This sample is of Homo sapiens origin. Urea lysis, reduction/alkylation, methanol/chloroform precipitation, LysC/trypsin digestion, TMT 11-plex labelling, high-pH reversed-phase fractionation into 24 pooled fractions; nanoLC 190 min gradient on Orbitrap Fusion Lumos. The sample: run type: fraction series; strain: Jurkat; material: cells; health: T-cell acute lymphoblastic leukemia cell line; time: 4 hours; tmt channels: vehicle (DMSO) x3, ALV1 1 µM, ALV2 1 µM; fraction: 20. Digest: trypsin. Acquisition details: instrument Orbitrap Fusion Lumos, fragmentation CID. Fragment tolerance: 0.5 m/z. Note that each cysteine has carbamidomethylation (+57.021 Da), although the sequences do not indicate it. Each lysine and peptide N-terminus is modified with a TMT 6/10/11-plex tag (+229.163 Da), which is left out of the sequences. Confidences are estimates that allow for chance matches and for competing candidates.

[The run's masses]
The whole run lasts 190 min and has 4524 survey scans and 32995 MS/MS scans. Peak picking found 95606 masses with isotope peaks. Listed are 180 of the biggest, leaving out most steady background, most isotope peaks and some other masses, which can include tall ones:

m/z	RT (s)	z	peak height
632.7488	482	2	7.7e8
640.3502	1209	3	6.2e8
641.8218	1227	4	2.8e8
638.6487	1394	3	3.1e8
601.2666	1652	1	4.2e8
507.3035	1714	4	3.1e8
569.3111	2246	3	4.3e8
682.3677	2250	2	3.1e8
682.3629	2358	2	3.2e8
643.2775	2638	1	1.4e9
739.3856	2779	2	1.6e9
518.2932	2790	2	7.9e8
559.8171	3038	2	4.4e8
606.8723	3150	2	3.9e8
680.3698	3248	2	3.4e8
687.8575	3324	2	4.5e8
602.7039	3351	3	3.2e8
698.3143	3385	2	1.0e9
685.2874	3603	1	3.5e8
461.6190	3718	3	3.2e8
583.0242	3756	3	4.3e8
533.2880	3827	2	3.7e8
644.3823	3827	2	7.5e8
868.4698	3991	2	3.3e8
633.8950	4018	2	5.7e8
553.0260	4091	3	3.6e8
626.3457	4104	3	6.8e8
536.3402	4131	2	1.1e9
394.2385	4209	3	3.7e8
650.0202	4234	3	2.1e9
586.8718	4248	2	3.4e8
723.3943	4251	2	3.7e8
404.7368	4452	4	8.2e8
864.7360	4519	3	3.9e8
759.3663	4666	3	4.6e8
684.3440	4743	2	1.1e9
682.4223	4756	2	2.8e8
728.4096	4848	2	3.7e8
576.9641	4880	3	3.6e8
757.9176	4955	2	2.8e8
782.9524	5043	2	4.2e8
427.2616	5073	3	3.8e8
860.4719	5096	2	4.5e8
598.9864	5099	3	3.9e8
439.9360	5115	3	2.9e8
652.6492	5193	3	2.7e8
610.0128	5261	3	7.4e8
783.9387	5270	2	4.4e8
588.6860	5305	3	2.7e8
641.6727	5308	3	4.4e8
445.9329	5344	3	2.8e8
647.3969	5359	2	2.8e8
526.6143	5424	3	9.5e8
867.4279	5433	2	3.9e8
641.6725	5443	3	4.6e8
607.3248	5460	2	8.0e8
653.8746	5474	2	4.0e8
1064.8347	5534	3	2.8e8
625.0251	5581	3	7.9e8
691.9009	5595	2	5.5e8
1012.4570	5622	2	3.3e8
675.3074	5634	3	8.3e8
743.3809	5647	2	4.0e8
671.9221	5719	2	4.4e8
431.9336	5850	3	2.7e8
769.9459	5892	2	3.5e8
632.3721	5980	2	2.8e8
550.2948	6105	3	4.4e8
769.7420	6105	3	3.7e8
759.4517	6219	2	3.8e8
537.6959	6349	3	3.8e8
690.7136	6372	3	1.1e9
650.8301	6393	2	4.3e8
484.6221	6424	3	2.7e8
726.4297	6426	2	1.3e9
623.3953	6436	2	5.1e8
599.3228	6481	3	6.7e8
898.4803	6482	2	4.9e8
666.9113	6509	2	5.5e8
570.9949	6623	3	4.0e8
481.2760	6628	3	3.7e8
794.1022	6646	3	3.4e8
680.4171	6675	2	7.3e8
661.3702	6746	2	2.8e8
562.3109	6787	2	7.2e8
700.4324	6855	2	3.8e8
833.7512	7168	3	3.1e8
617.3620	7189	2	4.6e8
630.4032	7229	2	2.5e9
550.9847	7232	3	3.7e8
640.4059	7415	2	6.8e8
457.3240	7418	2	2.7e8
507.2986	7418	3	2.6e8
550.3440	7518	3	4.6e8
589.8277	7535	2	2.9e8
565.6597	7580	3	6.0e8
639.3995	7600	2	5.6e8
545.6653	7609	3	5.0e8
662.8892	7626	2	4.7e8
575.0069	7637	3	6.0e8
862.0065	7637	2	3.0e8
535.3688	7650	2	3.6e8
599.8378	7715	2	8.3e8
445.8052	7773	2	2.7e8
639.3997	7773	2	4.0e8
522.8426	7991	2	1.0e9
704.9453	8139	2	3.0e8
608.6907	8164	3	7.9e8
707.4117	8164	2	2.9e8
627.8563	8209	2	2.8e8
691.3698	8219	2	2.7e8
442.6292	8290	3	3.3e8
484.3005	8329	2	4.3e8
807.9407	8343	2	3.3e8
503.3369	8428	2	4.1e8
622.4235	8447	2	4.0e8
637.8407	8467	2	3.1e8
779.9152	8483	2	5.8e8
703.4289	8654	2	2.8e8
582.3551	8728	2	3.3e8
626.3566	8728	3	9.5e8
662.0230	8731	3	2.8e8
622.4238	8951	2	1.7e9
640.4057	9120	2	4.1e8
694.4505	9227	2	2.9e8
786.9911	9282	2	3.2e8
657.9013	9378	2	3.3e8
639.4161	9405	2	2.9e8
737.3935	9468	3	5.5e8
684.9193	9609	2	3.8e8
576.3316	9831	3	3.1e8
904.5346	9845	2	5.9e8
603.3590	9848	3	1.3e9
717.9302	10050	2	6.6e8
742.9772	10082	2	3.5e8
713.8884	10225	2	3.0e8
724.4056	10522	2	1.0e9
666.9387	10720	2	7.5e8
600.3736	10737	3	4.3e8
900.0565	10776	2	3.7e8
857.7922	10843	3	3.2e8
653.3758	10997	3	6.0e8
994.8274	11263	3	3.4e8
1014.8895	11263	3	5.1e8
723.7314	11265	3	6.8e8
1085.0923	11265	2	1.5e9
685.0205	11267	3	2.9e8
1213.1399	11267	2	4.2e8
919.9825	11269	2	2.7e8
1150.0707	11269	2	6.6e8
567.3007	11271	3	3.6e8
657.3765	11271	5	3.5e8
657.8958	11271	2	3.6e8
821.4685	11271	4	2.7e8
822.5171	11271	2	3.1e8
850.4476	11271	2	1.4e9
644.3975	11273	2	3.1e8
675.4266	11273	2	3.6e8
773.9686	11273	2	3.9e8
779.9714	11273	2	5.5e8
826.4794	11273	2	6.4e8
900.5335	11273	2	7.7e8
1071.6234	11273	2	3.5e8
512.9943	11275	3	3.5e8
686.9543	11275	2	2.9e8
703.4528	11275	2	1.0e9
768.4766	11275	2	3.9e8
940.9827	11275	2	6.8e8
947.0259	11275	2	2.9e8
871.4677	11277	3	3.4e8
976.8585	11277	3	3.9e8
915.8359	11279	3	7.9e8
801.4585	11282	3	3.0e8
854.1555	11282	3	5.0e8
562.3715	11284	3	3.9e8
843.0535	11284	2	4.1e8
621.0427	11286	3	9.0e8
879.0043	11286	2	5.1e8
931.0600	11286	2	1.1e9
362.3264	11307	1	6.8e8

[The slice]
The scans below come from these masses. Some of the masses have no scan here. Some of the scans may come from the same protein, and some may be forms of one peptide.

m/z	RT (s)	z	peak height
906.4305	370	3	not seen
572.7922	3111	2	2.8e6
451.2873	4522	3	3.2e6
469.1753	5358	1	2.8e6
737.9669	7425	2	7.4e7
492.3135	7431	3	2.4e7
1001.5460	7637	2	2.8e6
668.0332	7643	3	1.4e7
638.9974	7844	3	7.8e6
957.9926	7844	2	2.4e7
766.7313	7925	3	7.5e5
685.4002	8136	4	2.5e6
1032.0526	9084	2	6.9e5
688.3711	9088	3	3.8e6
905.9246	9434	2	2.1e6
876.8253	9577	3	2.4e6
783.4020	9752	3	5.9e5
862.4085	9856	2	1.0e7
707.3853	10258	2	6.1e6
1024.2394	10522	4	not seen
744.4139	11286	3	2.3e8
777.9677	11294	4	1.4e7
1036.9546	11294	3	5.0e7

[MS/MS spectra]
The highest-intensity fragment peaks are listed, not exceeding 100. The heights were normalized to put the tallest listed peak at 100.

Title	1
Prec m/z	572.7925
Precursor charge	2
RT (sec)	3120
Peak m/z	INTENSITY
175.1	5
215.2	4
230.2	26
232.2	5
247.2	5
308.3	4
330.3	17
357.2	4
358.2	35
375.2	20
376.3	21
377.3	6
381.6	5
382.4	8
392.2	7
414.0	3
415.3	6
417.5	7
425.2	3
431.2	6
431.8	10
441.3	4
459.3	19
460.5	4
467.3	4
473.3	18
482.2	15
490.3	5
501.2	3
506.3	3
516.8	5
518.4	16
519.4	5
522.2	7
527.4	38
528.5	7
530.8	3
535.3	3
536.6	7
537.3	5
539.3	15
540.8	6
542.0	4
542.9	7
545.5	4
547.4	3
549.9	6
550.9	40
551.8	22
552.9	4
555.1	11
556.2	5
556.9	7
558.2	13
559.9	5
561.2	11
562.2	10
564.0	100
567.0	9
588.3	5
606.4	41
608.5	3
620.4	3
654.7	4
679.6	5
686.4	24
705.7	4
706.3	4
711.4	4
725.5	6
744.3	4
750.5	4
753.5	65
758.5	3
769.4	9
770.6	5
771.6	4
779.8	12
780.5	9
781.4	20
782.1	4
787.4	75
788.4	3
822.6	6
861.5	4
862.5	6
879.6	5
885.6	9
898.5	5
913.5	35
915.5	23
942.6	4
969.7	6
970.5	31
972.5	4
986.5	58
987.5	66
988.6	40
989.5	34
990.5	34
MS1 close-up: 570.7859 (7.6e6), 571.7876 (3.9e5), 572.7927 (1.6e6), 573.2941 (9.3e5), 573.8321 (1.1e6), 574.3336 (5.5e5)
Candidates, best first:
1. QTFFCGR | near certain, 99%
Source protein: Centrosomal AT-AC splicing factor (CENATAC, Q86UT8)
Assignments: 232.2 y2; 392.2 y3; 539.3 y4; 686.4 y5; 787.4 y6; 358.2 b1; 459.3 b2; 606.4 b3; 753.5 b4; 913.5 b5; 970.5 b6; 215.2 y2-NH3; 375.2 y3-NH3; 769.4 y6-H2O; 441.3 b2-H2O; 588.3 b3-H2O; 330.3 a1; 885.6 a5; 942.6 a6; 564.0 prec-H2O 2+; 460.5 b2 isotope; 788.4 y6 isotope

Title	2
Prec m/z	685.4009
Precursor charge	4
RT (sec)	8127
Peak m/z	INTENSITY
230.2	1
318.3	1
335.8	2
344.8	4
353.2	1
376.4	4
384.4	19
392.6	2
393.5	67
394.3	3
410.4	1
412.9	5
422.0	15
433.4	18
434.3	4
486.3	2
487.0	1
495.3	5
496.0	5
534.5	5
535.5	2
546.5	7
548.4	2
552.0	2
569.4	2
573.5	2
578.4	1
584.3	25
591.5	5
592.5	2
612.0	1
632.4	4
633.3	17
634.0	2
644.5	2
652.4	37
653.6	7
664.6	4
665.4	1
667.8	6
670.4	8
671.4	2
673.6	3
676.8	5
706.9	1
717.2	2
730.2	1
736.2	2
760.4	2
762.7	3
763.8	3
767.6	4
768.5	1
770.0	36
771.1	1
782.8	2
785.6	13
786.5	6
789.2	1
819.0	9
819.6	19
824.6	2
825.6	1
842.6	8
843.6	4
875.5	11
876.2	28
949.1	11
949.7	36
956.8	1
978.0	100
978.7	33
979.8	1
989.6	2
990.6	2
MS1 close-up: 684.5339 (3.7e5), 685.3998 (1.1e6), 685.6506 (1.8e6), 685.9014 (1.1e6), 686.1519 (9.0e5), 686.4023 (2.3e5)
Candidates, best first:
1. HIVTGTTRPAPYIIFGPPGTGK | near certain, 99%
Source protein: Helicase MOV-10 (MOV10, Q9HCE1)
Assignments: 376.4 y1; 433.4 y2; 534.5 y3; 591.5 y4; 785.6 y6; 393.5 y6 2+; 842.6 y7; 422.0 y7 2+; 989.6 y8; 762.7 b12 2+; 819.0 b13 2+; 875.5 b14 2+; 584.3 b14 3+; 949.1 b15 2+; 633.3 b15 3+; 978.0 b16 2+; 652.4 b16 3+; 767.6 y6-H2O; 434.3 y2 isotope; 535.5 y3 isotope; 592.5 y4 isotope; 768.5 y6-H2O isotope; 786.5 y6 isotope; 843.6 y7 isotope; 990.6 y8 isotope

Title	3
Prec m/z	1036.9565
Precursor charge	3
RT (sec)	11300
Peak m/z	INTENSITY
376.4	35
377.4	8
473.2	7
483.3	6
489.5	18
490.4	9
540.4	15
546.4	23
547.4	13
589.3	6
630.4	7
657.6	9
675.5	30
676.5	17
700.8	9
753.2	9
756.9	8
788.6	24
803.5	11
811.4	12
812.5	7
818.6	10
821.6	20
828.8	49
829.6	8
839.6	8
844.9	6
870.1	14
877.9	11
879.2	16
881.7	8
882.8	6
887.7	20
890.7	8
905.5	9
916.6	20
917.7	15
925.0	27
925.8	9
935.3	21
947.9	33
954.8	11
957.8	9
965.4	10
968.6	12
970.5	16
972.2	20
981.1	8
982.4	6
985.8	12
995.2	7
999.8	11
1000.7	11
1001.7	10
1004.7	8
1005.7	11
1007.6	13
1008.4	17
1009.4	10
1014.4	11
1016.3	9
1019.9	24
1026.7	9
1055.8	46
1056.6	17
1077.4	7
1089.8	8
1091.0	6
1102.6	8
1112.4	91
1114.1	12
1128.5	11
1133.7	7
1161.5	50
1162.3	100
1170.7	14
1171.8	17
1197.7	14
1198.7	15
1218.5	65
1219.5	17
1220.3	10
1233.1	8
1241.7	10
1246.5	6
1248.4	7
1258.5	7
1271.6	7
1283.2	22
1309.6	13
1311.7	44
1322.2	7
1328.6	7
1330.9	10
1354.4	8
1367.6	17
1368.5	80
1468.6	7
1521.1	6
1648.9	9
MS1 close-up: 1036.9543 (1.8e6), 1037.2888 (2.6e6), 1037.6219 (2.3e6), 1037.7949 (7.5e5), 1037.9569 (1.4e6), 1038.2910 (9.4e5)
Candidates, best first:
1. SMAGNIIPAIATTNAVIAGLIVLEGLK | near certain, 99%
Source protein: SUMO-activating enzyme subunit 2 (UBA2, Q9UBT2)
Assignments: 376.4 y1; 489.5 y2; 546.4 y3; 675.5 y4; 788.6 y5; 887.7 y6; 1170.7 y9; 803.5 b6; 916.6 b7; 1197.7 b10; 828.8 b15 2+; 970.5 b18 2+; 1161.5 b22 2+; 1367.6 b26 2+; 657.6 y4-H2O; 1258.5 y23-H2O 2+; 925.8 b17-H2O 2+; 377.4 y1 isotope; 676.5 y4 isotope

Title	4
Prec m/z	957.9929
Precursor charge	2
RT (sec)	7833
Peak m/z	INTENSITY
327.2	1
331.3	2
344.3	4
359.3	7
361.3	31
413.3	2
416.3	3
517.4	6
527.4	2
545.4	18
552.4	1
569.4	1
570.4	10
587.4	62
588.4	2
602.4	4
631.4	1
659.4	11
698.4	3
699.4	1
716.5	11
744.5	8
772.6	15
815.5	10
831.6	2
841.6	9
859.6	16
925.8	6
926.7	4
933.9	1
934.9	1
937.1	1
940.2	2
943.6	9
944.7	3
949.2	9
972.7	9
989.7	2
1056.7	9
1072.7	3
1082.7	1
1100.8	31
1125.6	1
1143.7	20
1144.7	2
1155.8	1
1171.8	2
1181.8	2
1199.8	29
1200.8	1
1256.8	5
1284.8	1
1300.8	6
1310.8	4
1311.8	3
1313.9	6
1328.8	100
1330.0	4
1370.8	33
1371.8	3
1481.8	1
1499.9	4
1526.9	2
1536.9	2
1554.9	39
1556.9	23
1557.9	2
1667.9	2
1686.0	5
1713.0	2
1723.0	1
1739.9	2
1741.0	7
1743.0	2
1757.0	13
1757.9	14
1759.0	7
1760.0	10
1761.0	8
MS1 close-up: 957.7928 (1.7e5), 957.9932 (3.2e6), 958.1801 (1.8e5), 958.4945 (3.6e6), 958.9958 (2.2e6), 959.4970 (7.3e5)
Candidates, best first:
1. EGEGGLSLQVEPEWR | near certain, 99%
Source protein: Helicase MOV-10 (MOV10, Q9HCE1)
Assignments: 361.3 y2; 587.4 y4; 716.5 y5; 815.5 y6; 943.6 y7; 1056.7 y8; 1143.7 y9; 1256.8 y10; 1313.9 y11; 1370.8 y12; 1499.9 y13; 1556.9 y14; 359.3 b1; 416.3 b2; 545.4 b3; 602.4 b4; 659.4 b5; 772.6 b6; 859.6 b7; 972.7 b8; 1100.8 b9; 1199.8 b10; 1328.8 b11; 1554.9 b13; 1741.0 b14; 344.3 y2-NH3; 570.4 y4-NH3; 698.4 y5-H2O; 1481.8 y13-H2O; 527.4 b3-H2O; 841.6 b7-H2O; 1082.7 b9-H2O; 1310.8 b11-H2O; 1536.9 b13-H2O; 1723.0 b14-H2O; 331.3 a1; 517.4 a3; 744.5 a6; 1072.7 a9; 1171.8 a10; 1300.8 a11; 1526.9 a13; 1713.0 a14; 949.2 prec-H2O 2+; 588.4 y4 isotope; 1144.7 y9 isotope; 1200.8 b10 isotope; 1330.0 b11 isotope; 1371.8 y12 isotope; 1557.9 y14 isotope

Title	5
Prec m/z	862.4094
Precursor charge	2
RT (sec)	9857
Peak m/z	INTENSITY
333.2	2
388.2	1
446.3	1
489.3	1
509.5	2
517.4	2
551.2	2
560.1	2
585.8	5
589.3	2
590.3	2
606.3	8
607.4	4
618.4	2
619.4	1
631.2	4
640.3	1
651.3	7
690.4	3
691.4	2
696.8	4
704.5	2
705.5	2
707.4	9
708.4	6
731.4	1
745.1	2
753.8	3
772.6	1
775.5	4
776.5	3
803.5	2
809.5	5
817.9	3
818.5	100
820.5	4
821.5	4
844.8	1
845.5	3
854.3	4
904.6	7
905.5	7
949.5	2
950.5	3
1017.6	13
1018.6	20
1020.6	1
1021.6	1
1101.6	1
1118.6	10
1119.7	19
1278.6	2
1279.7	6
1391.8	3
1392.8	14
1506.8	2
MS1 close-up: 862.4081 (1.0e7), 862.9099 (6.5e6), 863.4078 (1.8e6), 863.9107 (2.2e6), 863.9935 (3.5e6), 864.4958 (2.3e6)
Candidates, best first:
1. VEDMAELTCLNEA | near certain, 99%
Source protein: Myosin-9 (MYH9, P35579) (or a close relative)
Assignments: 333.2 y3; 446.3 y4; 606.3 y5; 707.4 y6; 820.5 y7; 949.5 y8; 704.5 b4; 775.5 b5; 904.6 b6; 1017.6 b7; 1118.6 b8; 1278.6 b9; 1391.8 b10; 589.3 y5-NH3; 690.4 y6-NH3; 607.4 y5 isotope

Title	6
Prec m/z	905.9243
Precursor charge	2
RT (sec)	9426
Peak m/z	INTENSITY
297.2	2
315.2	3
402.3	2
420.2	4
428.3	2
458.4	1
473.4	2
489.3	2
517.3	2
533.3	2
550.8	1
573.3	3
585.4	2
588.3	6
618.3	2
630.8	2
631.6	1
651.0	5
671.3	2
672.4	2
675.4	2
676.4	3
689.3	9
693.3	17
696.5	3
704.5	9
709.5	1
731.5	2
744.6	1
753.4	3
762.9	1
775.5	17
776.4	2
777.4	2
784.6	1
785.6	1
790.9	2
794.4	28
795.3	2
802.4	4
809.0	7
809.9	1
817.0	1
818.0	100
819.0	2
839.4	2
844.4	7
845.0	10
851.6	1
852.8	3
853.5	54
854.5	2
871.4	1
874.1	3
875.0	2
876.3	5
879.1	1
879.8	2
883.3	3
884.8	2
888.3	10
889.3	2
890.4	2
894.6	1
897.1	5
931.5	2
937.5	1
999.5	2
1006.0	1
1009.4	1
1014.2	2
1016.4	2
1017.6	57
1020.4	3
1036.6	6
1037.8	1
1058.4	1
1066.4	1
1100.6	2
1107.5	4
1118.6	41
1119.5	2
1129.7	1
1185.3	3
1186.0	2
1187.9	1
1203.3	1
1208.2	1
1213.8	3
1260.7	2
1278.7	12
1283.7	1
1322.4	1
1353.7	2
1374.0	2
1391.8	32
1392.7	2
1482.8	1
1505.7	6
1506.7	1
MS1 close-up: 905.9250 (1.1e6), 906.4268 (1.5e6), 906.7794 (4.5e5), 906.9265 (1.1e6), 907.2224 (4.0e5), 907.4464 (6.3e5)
Against scan 5, this peptide measures about 87.03 Da heavier. Recurring here: that scan's b4, b5, b7, b8, b9 and b10. Shifted by that mass: scan 5's y3 to 420.2 (y4 here), y4 to 533.3 (y5 here), y5 to 693.3 (y6 here), y6 to 794.4 (y7 here), y8 to 1036.6 (y9 here).
Candidates, best first:
1. VEDMAELTCLNEAS | near certain, 99%
Source protein: Myosin-9 (MYH9, P35579) (or a close relative)
Assignments: 420.2 y4; 533.3 y5; 693.3 y6; 794.4 y7; 1036.6 y9; 1107.5 y10; 573.3 b3; 704.5 b4; 775.5 b5; 1017.6 b7; 1118.6 b8; 1278.7 b9; 1391.8 b10; 1505.7 b11; 1100.6 b8-H2O; 897.1 prec-H2O 2+; 795.3 y7 isotope; 1119.5 b8 isotope; 1392.7 b10 isotope; 1506.7 b11 isotope

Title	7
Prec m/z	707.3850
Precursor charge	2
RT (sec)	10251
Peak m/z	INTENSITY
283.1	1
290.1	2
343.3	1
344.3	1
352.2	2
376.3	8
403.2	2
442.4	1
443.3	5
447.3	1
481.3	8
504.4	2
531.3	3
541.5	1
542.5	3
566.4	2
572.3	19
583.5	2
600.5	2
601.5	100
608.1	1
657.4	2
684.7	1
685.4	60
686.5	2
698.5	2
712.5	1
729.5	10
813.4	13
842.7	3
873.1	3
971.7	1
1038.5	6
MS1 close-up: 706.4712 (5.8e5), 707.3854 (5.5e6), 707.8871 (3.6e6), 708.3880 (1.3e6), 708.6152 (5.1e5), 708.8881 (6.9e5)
Candidates, best first:
1. FCEFPQK | long shot, 25%
2. something else | likely, 75%
Source protein: Tudor domain-containing protein 6 (TDRD6, O60522), if the peptide is right
Assignments: 376.3 y1; 504.4 y2; 601.5 y3; 813.4 b4; 1038.5 b6; 583.5 y3-H2O; 698.5 prec-H2O 2+

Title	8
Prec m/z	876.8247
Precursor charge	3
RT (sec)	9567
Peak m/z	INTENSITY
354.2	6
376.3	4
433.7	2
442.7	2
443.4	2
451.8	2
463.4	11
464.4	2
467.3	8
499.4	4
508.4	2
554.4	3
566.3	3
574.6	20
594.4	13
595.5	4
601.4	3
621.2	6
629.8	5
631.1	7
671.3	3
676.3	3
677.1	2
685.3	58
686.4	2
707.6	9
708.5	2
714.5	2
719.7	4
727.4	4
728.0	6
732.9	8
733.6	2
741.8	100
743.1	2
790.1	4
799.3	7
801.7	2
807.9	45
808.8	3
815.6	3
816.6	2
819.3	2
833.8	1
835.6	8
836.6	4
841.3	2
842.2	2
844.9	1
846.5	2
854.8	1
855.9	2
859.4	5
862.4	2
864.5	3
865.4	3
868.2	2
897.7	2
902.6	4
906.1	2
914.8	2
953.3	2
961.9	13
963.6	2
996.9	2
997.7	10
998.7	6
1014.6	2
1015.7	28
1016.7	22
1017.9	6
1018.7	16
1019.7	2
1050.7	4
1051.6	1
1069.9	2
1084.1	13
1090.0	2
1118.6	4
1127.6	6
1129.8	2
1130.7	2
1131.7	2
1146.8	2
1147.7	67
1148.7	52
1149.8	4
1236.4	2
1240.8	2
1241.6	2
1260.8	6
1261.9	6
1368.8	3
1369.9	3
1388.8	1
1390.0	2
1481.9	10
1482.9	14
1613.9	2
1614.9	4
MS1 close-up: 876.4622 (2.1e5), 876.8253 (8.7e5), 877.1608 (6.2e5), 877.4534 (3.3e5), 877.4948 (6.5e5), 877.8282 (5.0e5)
Candidates, best first:
1. FSHLTSLPQQLPSQQLMSK | near certain, 99%
Source protein: La-related protein 1 (LARP1, Q6PKG0)
Assignments: 376.3 y1; 463.4 y2; 594.4 y3; 707.6 y4; 835.6 y5; 963.6 y6; 1050.7 y7; 1147.7 y8; 574.6 y8 2+; 1260.8 y9; 631.1 y9 2+; 1388.8 y10; 1613.9 y12; 807.9 y12 2+; 601.4 b3; 714.5 b4; 815.6 b5; 902.6 b6; 451.8 b6 2+; 1015.7 b7; 1240.8 b9; 1368.8 b10; 685.3 b10 2+; 1481.9 b11; 741.8 b11 2+; 790.1 b12 2+; 961.9 b15 2+; 1130.7 y8-NH3; 997.7 b7-H2O; 595.5 y3 isotope; 708.5 y4 isotope; 816.6 b5 isotope; 836.6 y5 isotope; 998.7 b7-H2O isotope; 1016.7 b7 isotope; 1051.6 y7 isotope; 1131.7 y8-NH3 isotope; 1148.7 y8 isotope

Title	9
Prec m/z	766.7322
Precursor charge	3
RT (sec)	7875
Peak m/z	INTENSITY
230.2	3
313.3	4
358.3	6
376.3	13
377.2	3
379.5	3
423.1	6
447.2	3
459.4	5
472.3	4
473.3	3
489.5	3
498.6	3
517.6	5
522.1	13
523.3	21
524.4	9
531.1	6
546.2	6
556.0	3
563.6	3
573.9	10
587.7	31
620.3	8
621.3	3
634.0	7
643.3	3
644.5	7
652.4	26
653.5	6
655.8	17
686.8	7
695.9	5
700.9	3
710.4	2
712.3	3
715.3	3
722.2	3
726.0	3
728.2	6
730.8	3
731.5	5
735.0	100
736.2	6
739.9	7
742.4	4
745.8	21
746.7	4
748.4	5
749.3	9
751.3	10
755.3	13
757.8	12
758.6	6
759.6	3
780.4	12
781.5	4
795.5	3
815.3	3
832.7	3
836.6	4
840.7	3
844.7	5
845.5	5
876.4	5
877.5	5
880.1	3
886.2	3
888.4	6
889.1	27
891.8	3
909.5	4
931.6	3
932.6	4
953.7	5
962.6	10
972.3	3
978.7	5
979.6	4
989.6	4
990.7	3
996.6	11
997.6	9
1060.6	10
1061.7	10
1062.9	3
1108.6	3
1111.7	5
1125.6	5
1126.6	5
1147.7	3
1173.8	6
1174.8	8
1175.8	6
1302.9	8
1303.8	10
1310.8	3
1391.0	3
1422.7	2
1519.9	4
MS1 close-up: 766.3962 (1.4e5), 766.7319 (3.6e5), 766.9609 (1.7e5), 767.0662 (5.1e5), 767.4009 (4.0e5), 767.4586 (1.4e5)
Candidates, best first:
1. EITALSSEIESEQEM[+15.9949]K | near certain, 99%
Source protein: Butyrophilin subfamily 3 member A2 (BTN3A2, P78410)
Assignments: 376.3 y1; 523.3 y2; 652.4 y3; 780.4 y4; 909.5 y5; 996.6 y6; 1125.6 y7; 620.3 y8 2+; 472.3 b2; 644.5 b4; 844.7 b6; 931.6 b7; 1060.6 b8; 1173.8 b9; 587.7 b9 2+; 1302.9 b10; 522.1 b8-H2O 2+; 751.3 b12-H2O 2+ or b12-NH3 2+; 377.2 y1 isotope; 524.4 y2 isotope; 653.5 y3 isotope; 781.5 y4 isotope; 997.6 y6 isotope

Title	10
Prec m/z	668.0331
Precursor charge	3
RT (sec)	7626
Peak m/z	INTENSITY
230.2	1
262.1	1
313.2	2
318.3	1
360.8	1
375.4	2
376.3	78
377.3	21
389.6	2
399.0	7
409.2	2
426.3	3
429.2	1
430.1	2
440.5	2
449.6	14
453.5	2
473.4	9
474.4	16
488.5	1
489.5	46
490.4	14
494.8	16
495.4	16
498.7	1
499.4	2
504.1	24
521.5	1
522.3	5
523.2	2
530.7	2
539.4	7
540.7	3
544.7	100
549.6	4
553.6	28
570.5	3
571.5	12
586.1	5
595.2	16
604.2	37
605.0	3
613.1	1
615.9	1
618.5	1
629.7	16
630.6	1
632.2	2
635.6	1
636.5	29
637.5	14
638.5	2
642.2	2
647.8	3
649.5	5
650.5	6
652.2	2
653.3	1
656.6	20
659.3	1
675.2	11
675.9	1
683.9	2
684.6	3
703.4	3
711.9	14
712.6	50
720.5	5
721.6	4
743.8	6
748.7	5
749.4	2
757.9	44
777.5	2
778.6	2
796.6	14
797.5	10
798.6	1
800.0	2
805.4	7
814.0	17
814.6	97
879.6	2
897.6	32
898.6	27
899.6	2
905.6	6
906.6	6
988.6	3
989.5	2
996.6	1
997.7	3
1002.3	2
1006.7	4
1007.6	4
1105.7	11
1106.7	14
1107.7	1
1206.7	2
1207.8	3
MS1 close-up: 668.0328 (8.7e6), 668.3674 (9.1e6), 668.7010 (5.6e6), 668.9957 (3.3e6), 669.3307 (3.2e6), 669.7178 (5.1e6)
Candidates, best first:
1. QYQAGQTVTCFLK | near certain, 99%
Source protein: Protein RRP5 homolog (PDCD11, Q14690)
Assignments: 376.3 y1; 489.5 y2; 636.5 y3; 796.6 y4; 399.0 y4 2+; 897.6 y5; 449.6 y5 2+; 549.6 y7 2+; 642.2 y9 2+; 649.5 b3; 720.5 b4; 905.6 b6; 453.5 b6 2+; 1006.7 b7; 504.1 b7 2+; 1105.7 b8; 553.6 b8 2+; 1206.7 b9; 604.2 b9 2+; 683.9 b10 2+; 1207.8 y8-H2O; 703.4 b4-NH3; 988.6 b7-H2O; 494.8 b7-H2O 2+; 544.7 b8-H2O 2+; 595.2 b9-H2O 2+; 675.2 b10-H2O 2+; 814.0 b12 2+ or y12-H2O 2+; 377.3 y1 isotope; 490.4 y2 isotope; 637.5 y3 isotope; 989.5 b7-H2O isotope

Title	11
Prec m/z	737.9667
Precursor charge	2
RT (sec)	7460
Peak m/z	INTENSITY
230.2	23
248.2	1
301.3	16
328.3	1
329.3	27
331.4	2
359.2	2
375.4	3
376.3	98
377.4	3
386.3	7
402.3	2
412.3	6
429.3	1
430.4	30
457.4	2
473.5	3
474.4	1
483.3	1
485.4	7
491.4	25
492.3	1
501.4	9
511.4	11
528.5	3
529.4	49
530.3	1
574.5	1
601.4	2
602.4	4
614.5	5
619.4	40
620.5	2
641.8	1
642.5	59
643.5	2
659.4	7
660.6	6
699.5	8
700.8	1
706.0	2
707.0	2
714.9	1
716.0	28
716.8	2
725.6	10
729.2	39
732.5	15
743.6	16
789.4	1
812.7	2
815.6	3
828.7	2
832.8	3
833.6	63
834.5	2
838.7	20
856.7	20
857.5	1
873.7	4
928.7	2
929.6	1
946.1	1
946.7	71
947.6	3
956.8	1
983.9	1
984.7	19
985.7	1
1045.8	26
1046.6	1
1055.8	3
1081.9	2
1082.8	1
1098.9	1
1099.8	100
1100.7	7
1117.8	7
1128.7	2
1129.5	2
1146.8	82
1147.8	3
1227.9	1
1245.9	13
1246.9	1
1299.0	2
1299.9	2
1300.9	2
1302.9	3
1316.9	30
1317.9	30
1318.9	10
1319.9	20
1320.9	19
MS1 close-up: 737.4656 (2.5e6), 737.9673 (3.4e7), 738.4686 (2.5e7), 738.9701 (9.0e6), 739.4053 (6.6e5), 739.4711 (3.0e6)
Candidates, best first:
1. VTVLTLQDK | near certain, 99%
Source protein: SUMO-activating enzyme subunit 2 (UBA2, Q9UBT2)
Assignments: 376.3 y1; 491.4 y2; 619.4 y3; 732.5 y4; 833.6 y5; 946.7 y6; 1045.8 y7; 1146.8 y8; 329.3 b1; 430.4 b2; 529.4 b3; 642.5 b4; 743.6 b5; 856.7 b6; 984.7 b7; 1099.8 b8; 359.2 y1-NH3; 473.5 y2-H2O; 602.4 y3-NH3; 815.6 y5-H2O; 412.3 b2-H2O; 511.4 b3-H2O; 725.6 b5-H2O; 838.7 b6-H2O; 301.3 a1; 501.4 a3; 614.5 a4; 828.7 a6; 729.2 prec-H2O 2+; 377.4 y1 isotope; 492.3 y2 isotope; 530.3 b3 isotope; 620.5 y3 isotope; 643.5 b4 isotope; 834.5 y5 isotope; 857.5 b6 isotope; 947.6 y6 isotope; 985.7 b7 isotope; 1046.6 y7 isotope; 1100.7 b8 isotope; 1147.8 y8 isotope

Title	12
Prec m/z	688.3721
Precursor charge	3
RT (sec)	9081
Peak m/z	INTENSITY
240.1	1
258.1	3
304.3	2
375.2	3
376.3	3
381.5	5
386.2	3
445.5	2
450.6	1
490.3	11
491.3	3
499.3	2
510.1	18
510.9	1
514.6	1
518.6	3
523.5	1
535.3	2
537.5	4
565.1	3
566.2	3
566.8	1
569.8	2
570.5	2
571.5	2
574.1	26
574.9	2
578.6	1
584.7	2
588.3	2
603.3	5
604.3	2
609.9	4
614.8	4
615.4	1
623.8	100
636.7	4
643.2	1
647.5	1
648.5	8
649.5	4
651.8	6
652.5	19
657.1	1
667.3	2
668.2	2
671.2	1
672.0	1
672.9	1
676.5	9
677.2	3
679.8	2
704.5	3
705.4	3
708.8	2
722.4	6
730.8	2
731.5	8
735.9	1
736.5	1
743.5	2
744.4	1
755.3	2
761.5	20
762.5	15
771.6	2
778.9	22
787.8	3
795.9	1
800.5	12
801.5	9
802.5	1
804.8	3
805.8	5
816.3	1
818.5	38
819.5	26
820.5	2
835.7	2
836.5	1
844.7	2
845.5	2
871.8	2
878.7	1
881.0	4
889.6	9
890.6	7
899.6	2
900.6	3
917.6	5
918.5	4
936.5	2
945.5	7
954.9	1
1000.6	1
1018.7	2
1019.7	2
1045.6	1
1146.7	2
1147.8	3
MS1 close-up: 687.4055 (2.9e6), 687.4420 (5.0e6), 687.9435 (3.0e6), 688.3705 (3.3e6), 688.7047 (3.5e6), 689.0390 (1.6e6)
Candidates, best first:
1. AYALLQEQVGGTLDAER | near certain, 99%
Source protein: Janus kinase and microtubule-interacting protein 1 (JAKMIP1, Q96N16) (or a close relative)
Assignments: 375.2 y3; 490.3 y4; 603.3 y5; 704.5 y6; 818.5 y8; 917.6 y9; 648.5 b4; 889.6 b6; 1018.7 b7; 510.1 b7 2+; 574.1 b8 2+; 623.8 b9 2+; 761.5 b5 or y7; 778.9 b13-H2O 2+ or b13-NH3 2+; 800.5 y15 2+ or y8-H2O; 491.3 y4 isotope; 604.3 y5 isotope; 649.5 b4 isotope

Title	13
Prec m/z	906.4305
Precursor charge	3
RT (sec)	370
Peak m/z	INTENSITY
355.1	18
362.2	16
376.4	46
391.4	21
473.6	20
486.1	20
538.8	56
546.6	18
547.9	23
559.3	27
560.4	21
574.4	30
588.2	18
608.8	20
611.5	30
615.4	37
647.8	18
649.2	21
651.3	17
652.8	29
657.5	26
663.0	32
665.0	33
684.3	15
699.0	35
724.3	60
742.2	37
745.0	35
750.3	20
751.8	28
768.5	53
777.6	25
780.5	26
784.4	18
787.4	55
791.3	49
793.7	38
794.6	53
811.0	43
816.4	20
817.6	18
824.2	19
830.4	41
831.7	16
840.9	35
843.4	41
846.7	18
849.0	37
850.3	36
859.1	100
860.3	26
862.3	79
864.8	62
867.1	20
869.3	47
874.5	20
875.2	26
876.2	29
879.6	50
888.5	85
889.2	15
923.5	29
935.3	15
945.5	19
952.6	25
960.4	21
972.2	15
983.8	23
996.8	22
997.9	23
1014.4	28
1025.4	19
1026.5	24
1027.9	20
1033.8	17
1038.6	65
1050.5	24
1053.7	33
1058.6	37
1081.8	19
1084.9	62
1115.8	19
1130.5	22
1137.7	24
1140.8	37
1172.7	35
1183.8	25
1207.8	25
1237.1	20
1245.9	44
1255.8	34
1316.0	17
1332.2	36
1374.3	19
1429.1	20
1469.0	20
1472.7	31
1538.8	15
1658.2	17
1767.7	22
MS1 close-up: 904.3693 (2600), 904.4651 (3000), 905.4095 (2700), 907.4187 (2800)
Candidates, best first: no peptide assigned

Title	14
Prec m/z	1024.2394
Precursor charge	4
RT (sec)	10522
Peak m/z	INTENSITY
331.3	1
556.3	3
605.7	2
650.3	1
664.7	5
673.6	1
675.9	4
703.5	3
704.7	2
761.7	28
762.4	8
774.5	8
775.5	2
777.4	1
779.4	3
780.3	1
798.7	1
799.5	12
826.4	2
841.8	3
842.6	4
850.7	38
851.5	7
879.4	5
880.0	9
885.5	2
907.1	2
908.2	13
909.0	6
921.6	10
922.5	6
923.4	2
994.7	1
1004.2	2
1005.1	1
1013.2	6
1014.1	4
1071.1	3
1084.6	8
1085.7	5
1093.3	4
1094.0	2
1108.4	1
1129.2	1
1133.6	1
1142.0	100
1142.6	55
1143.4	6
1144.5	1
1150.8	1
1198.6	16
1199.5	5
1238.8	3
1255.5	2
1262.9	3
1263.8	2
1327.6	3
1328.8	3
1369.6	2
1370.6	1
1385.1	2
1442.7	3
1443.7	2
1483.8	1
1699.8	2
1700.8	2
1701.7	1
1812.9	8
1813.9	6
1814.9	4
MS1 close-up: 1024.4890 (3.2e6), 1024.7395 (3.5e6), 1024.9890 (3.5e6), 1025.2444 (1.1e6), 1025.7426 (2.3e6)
Candidates, best first:
1. TPQFAFYNEDQELPCPLGPGECYELHVHCK | near certain, 99%
Source protein: Helicase MOV-10 (MOV10, Q9HCE1)
Assignments: 908.2 y13 2+; 1013.2 y15 2+; 675.9 y15 3+; 1093.3 y16 2+; 1142.0 y17 2+; 761.7 y17 3+; 799.5 y18 3+; 1262.9 y19 2+; 331.3 b1; 556.3 b3; 703.5 b4; 774.5 b5; 921.6 b6; 1084.6 b7; 1198.6 b8; 1327.6 b9; 1442.7 b10; 1699.8 b12; 850.7 b12 2+; 1812.9 b13; 704.7 b4 isotope; 775.5 b5 isotope; 922.5 b6 isotope; 1085.7 b7 isotope; 1199.5 b8 isotope; 1328.8 b9 isotope; 1443.7 b10 isotope; 1813.9 b13 isotope

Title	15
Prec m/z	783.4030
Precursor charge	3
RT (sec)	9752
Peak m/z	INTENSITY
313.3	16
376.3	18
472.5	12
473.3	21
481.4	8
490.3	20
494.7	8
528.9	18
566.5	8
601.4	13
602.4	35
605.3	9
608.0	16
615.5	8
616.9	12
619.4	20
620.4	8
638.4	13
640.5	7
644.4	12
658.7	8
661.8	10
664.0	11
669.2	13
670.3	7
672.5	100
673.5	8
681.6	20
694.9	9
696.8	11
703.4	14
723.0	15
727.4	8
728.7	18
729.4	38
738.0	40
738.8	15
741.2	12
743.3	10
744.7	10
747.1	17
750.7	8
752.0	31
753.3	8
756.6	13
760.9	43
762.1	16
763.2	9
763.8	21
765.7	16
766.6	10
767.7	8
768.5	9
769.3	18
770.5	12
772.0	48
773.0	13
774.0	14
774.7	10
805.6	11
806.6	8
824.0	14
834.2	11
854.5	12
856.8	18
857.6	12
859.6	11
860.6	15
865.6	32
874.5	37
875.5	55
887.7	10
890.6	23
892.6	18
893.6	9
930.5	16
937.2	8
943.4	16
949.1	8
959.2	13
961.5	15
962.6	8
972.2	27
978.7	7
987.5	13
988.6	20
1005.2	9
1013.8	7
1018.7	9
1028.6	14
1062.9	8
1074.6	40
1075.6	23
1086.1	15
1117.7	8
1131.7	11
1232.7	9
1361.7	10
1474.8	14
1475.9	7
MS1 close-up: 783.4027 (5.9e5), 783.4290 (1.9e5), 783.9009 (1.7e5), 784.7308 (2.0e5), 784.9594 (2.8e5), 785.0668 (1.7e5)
Candidates, best first:
1. WNTDNTLGTEIS[-18.0106]WENK | very likely, 85%
2. something else | long shot, 15%
Source protein: Non-selective voltage-gated ion channel VDAC3 (VDAC3, Q9Y277)
Assignments: 376.3 y1; 490.3 y2; 619.4 y3; 805.6 y4; 874.5 y5; 859.6 y13 2+; 961.5 b6; 1074.6 b7; 1131.7 b8; 566.5 b8 2+; 616.9 b9 2+; 1361.7 b10; 681.6 b10 2+; 1474.8 b11; 738.0 b11 2+; 865.6 b13 2+; 473.3 y2-NH3; 601.4 y3-H2O; 608.0 b9-H2O 2+; 672.5 b10-H2O 2+; 987.5 y6 or b15 2+; 620.4 y3 isotope; 962.6 b6 isotope; 1075.6 b7 isotope; 1475.9 b11 isotope

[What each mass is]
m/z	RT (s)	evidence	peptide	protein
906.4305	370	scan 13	unassigned	-
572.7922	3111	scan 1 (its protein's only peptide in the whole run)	QTFFCGR	CENATAC (rests on one peptide)
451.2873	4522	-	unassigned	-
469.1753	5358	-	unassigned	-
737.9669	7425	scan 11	VTVLTLQDK	UBA2
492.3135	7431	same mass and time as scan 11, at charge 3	VTVLTLQDK	UBA2
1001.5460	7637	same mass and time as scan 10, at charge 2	QYQAGQTVTCFLK	PDCD11
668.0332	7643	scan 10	QYQAGQTVTCFLK	PDCD11
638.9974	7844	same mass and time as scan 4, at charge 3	EGEGGLSLQVEPEWR	MOV10
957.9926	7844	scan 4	EGEGGLSLQVEPEWR	MOV10
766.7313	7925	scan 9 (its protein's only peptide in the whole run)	EITALSSEIESEQEM[+15.9949]K	BTN3A2 (rests on one peptide)
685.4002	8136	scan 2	HIVTGTTRPAPYIIFGPPGTGK	MOV10
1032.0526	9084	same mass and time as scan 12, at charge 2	AYALLQEQVGGTLDAER	JAKMIP1 (or a close relative)
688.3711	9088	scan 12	AYALLQEQVGGTLDAER	JAKMIP1 (or a close relative)
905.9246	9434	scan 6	VEDMAELTCLNEAS	MYH9 (or a close relative)
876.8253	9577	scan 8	FSHLTSLPQQLPSQQLMSK	LARP1
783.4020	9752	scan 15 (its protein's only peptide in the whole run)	WNTDNTLGTEIS[-18.0106]WENK	VDAC3 (rests on one peptide)
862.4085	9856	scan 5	VEDMAELTCLNEA	MYH9 (or a close relative)
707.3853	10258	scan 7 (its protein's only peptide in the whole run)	FCEFPQK (only a guess)	TDRD6, if the peptide is right (rests on one peptide)
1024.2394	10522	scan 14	TPQFAFYNEDQELPCPLGPGECYELHVHCK	MOV10
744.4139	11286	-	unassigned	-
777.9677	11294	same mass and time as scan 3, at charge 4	SMAGNIIPAIATTNAVIAGLIVLEGLK	UBA2
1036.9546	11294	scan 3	SMAGNIIPAIATTNAVIAGLIVLEGLK	UBA2

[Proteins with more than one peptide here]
- Scans 2, 4 and 14: 3 peptides of Helicase MOV-10 (MOV10, Q9HCE1). These scans cover residues 174-203, 509-530 and 986-1000 of its 1003 residues.
- Scans 3 and 11: 2 peptides of SUMO-activating enzyme subunit 2 (UBA2, Q9UBT2). These scans cover residues 378-404 and 459-467 of its 640 residues.
- Scans 5 and 6: 2 peptides of Myosin-9 (MYH9, P35579). These scans cover residues 83-96 of its 1960 residues. Each could also come from a close relative.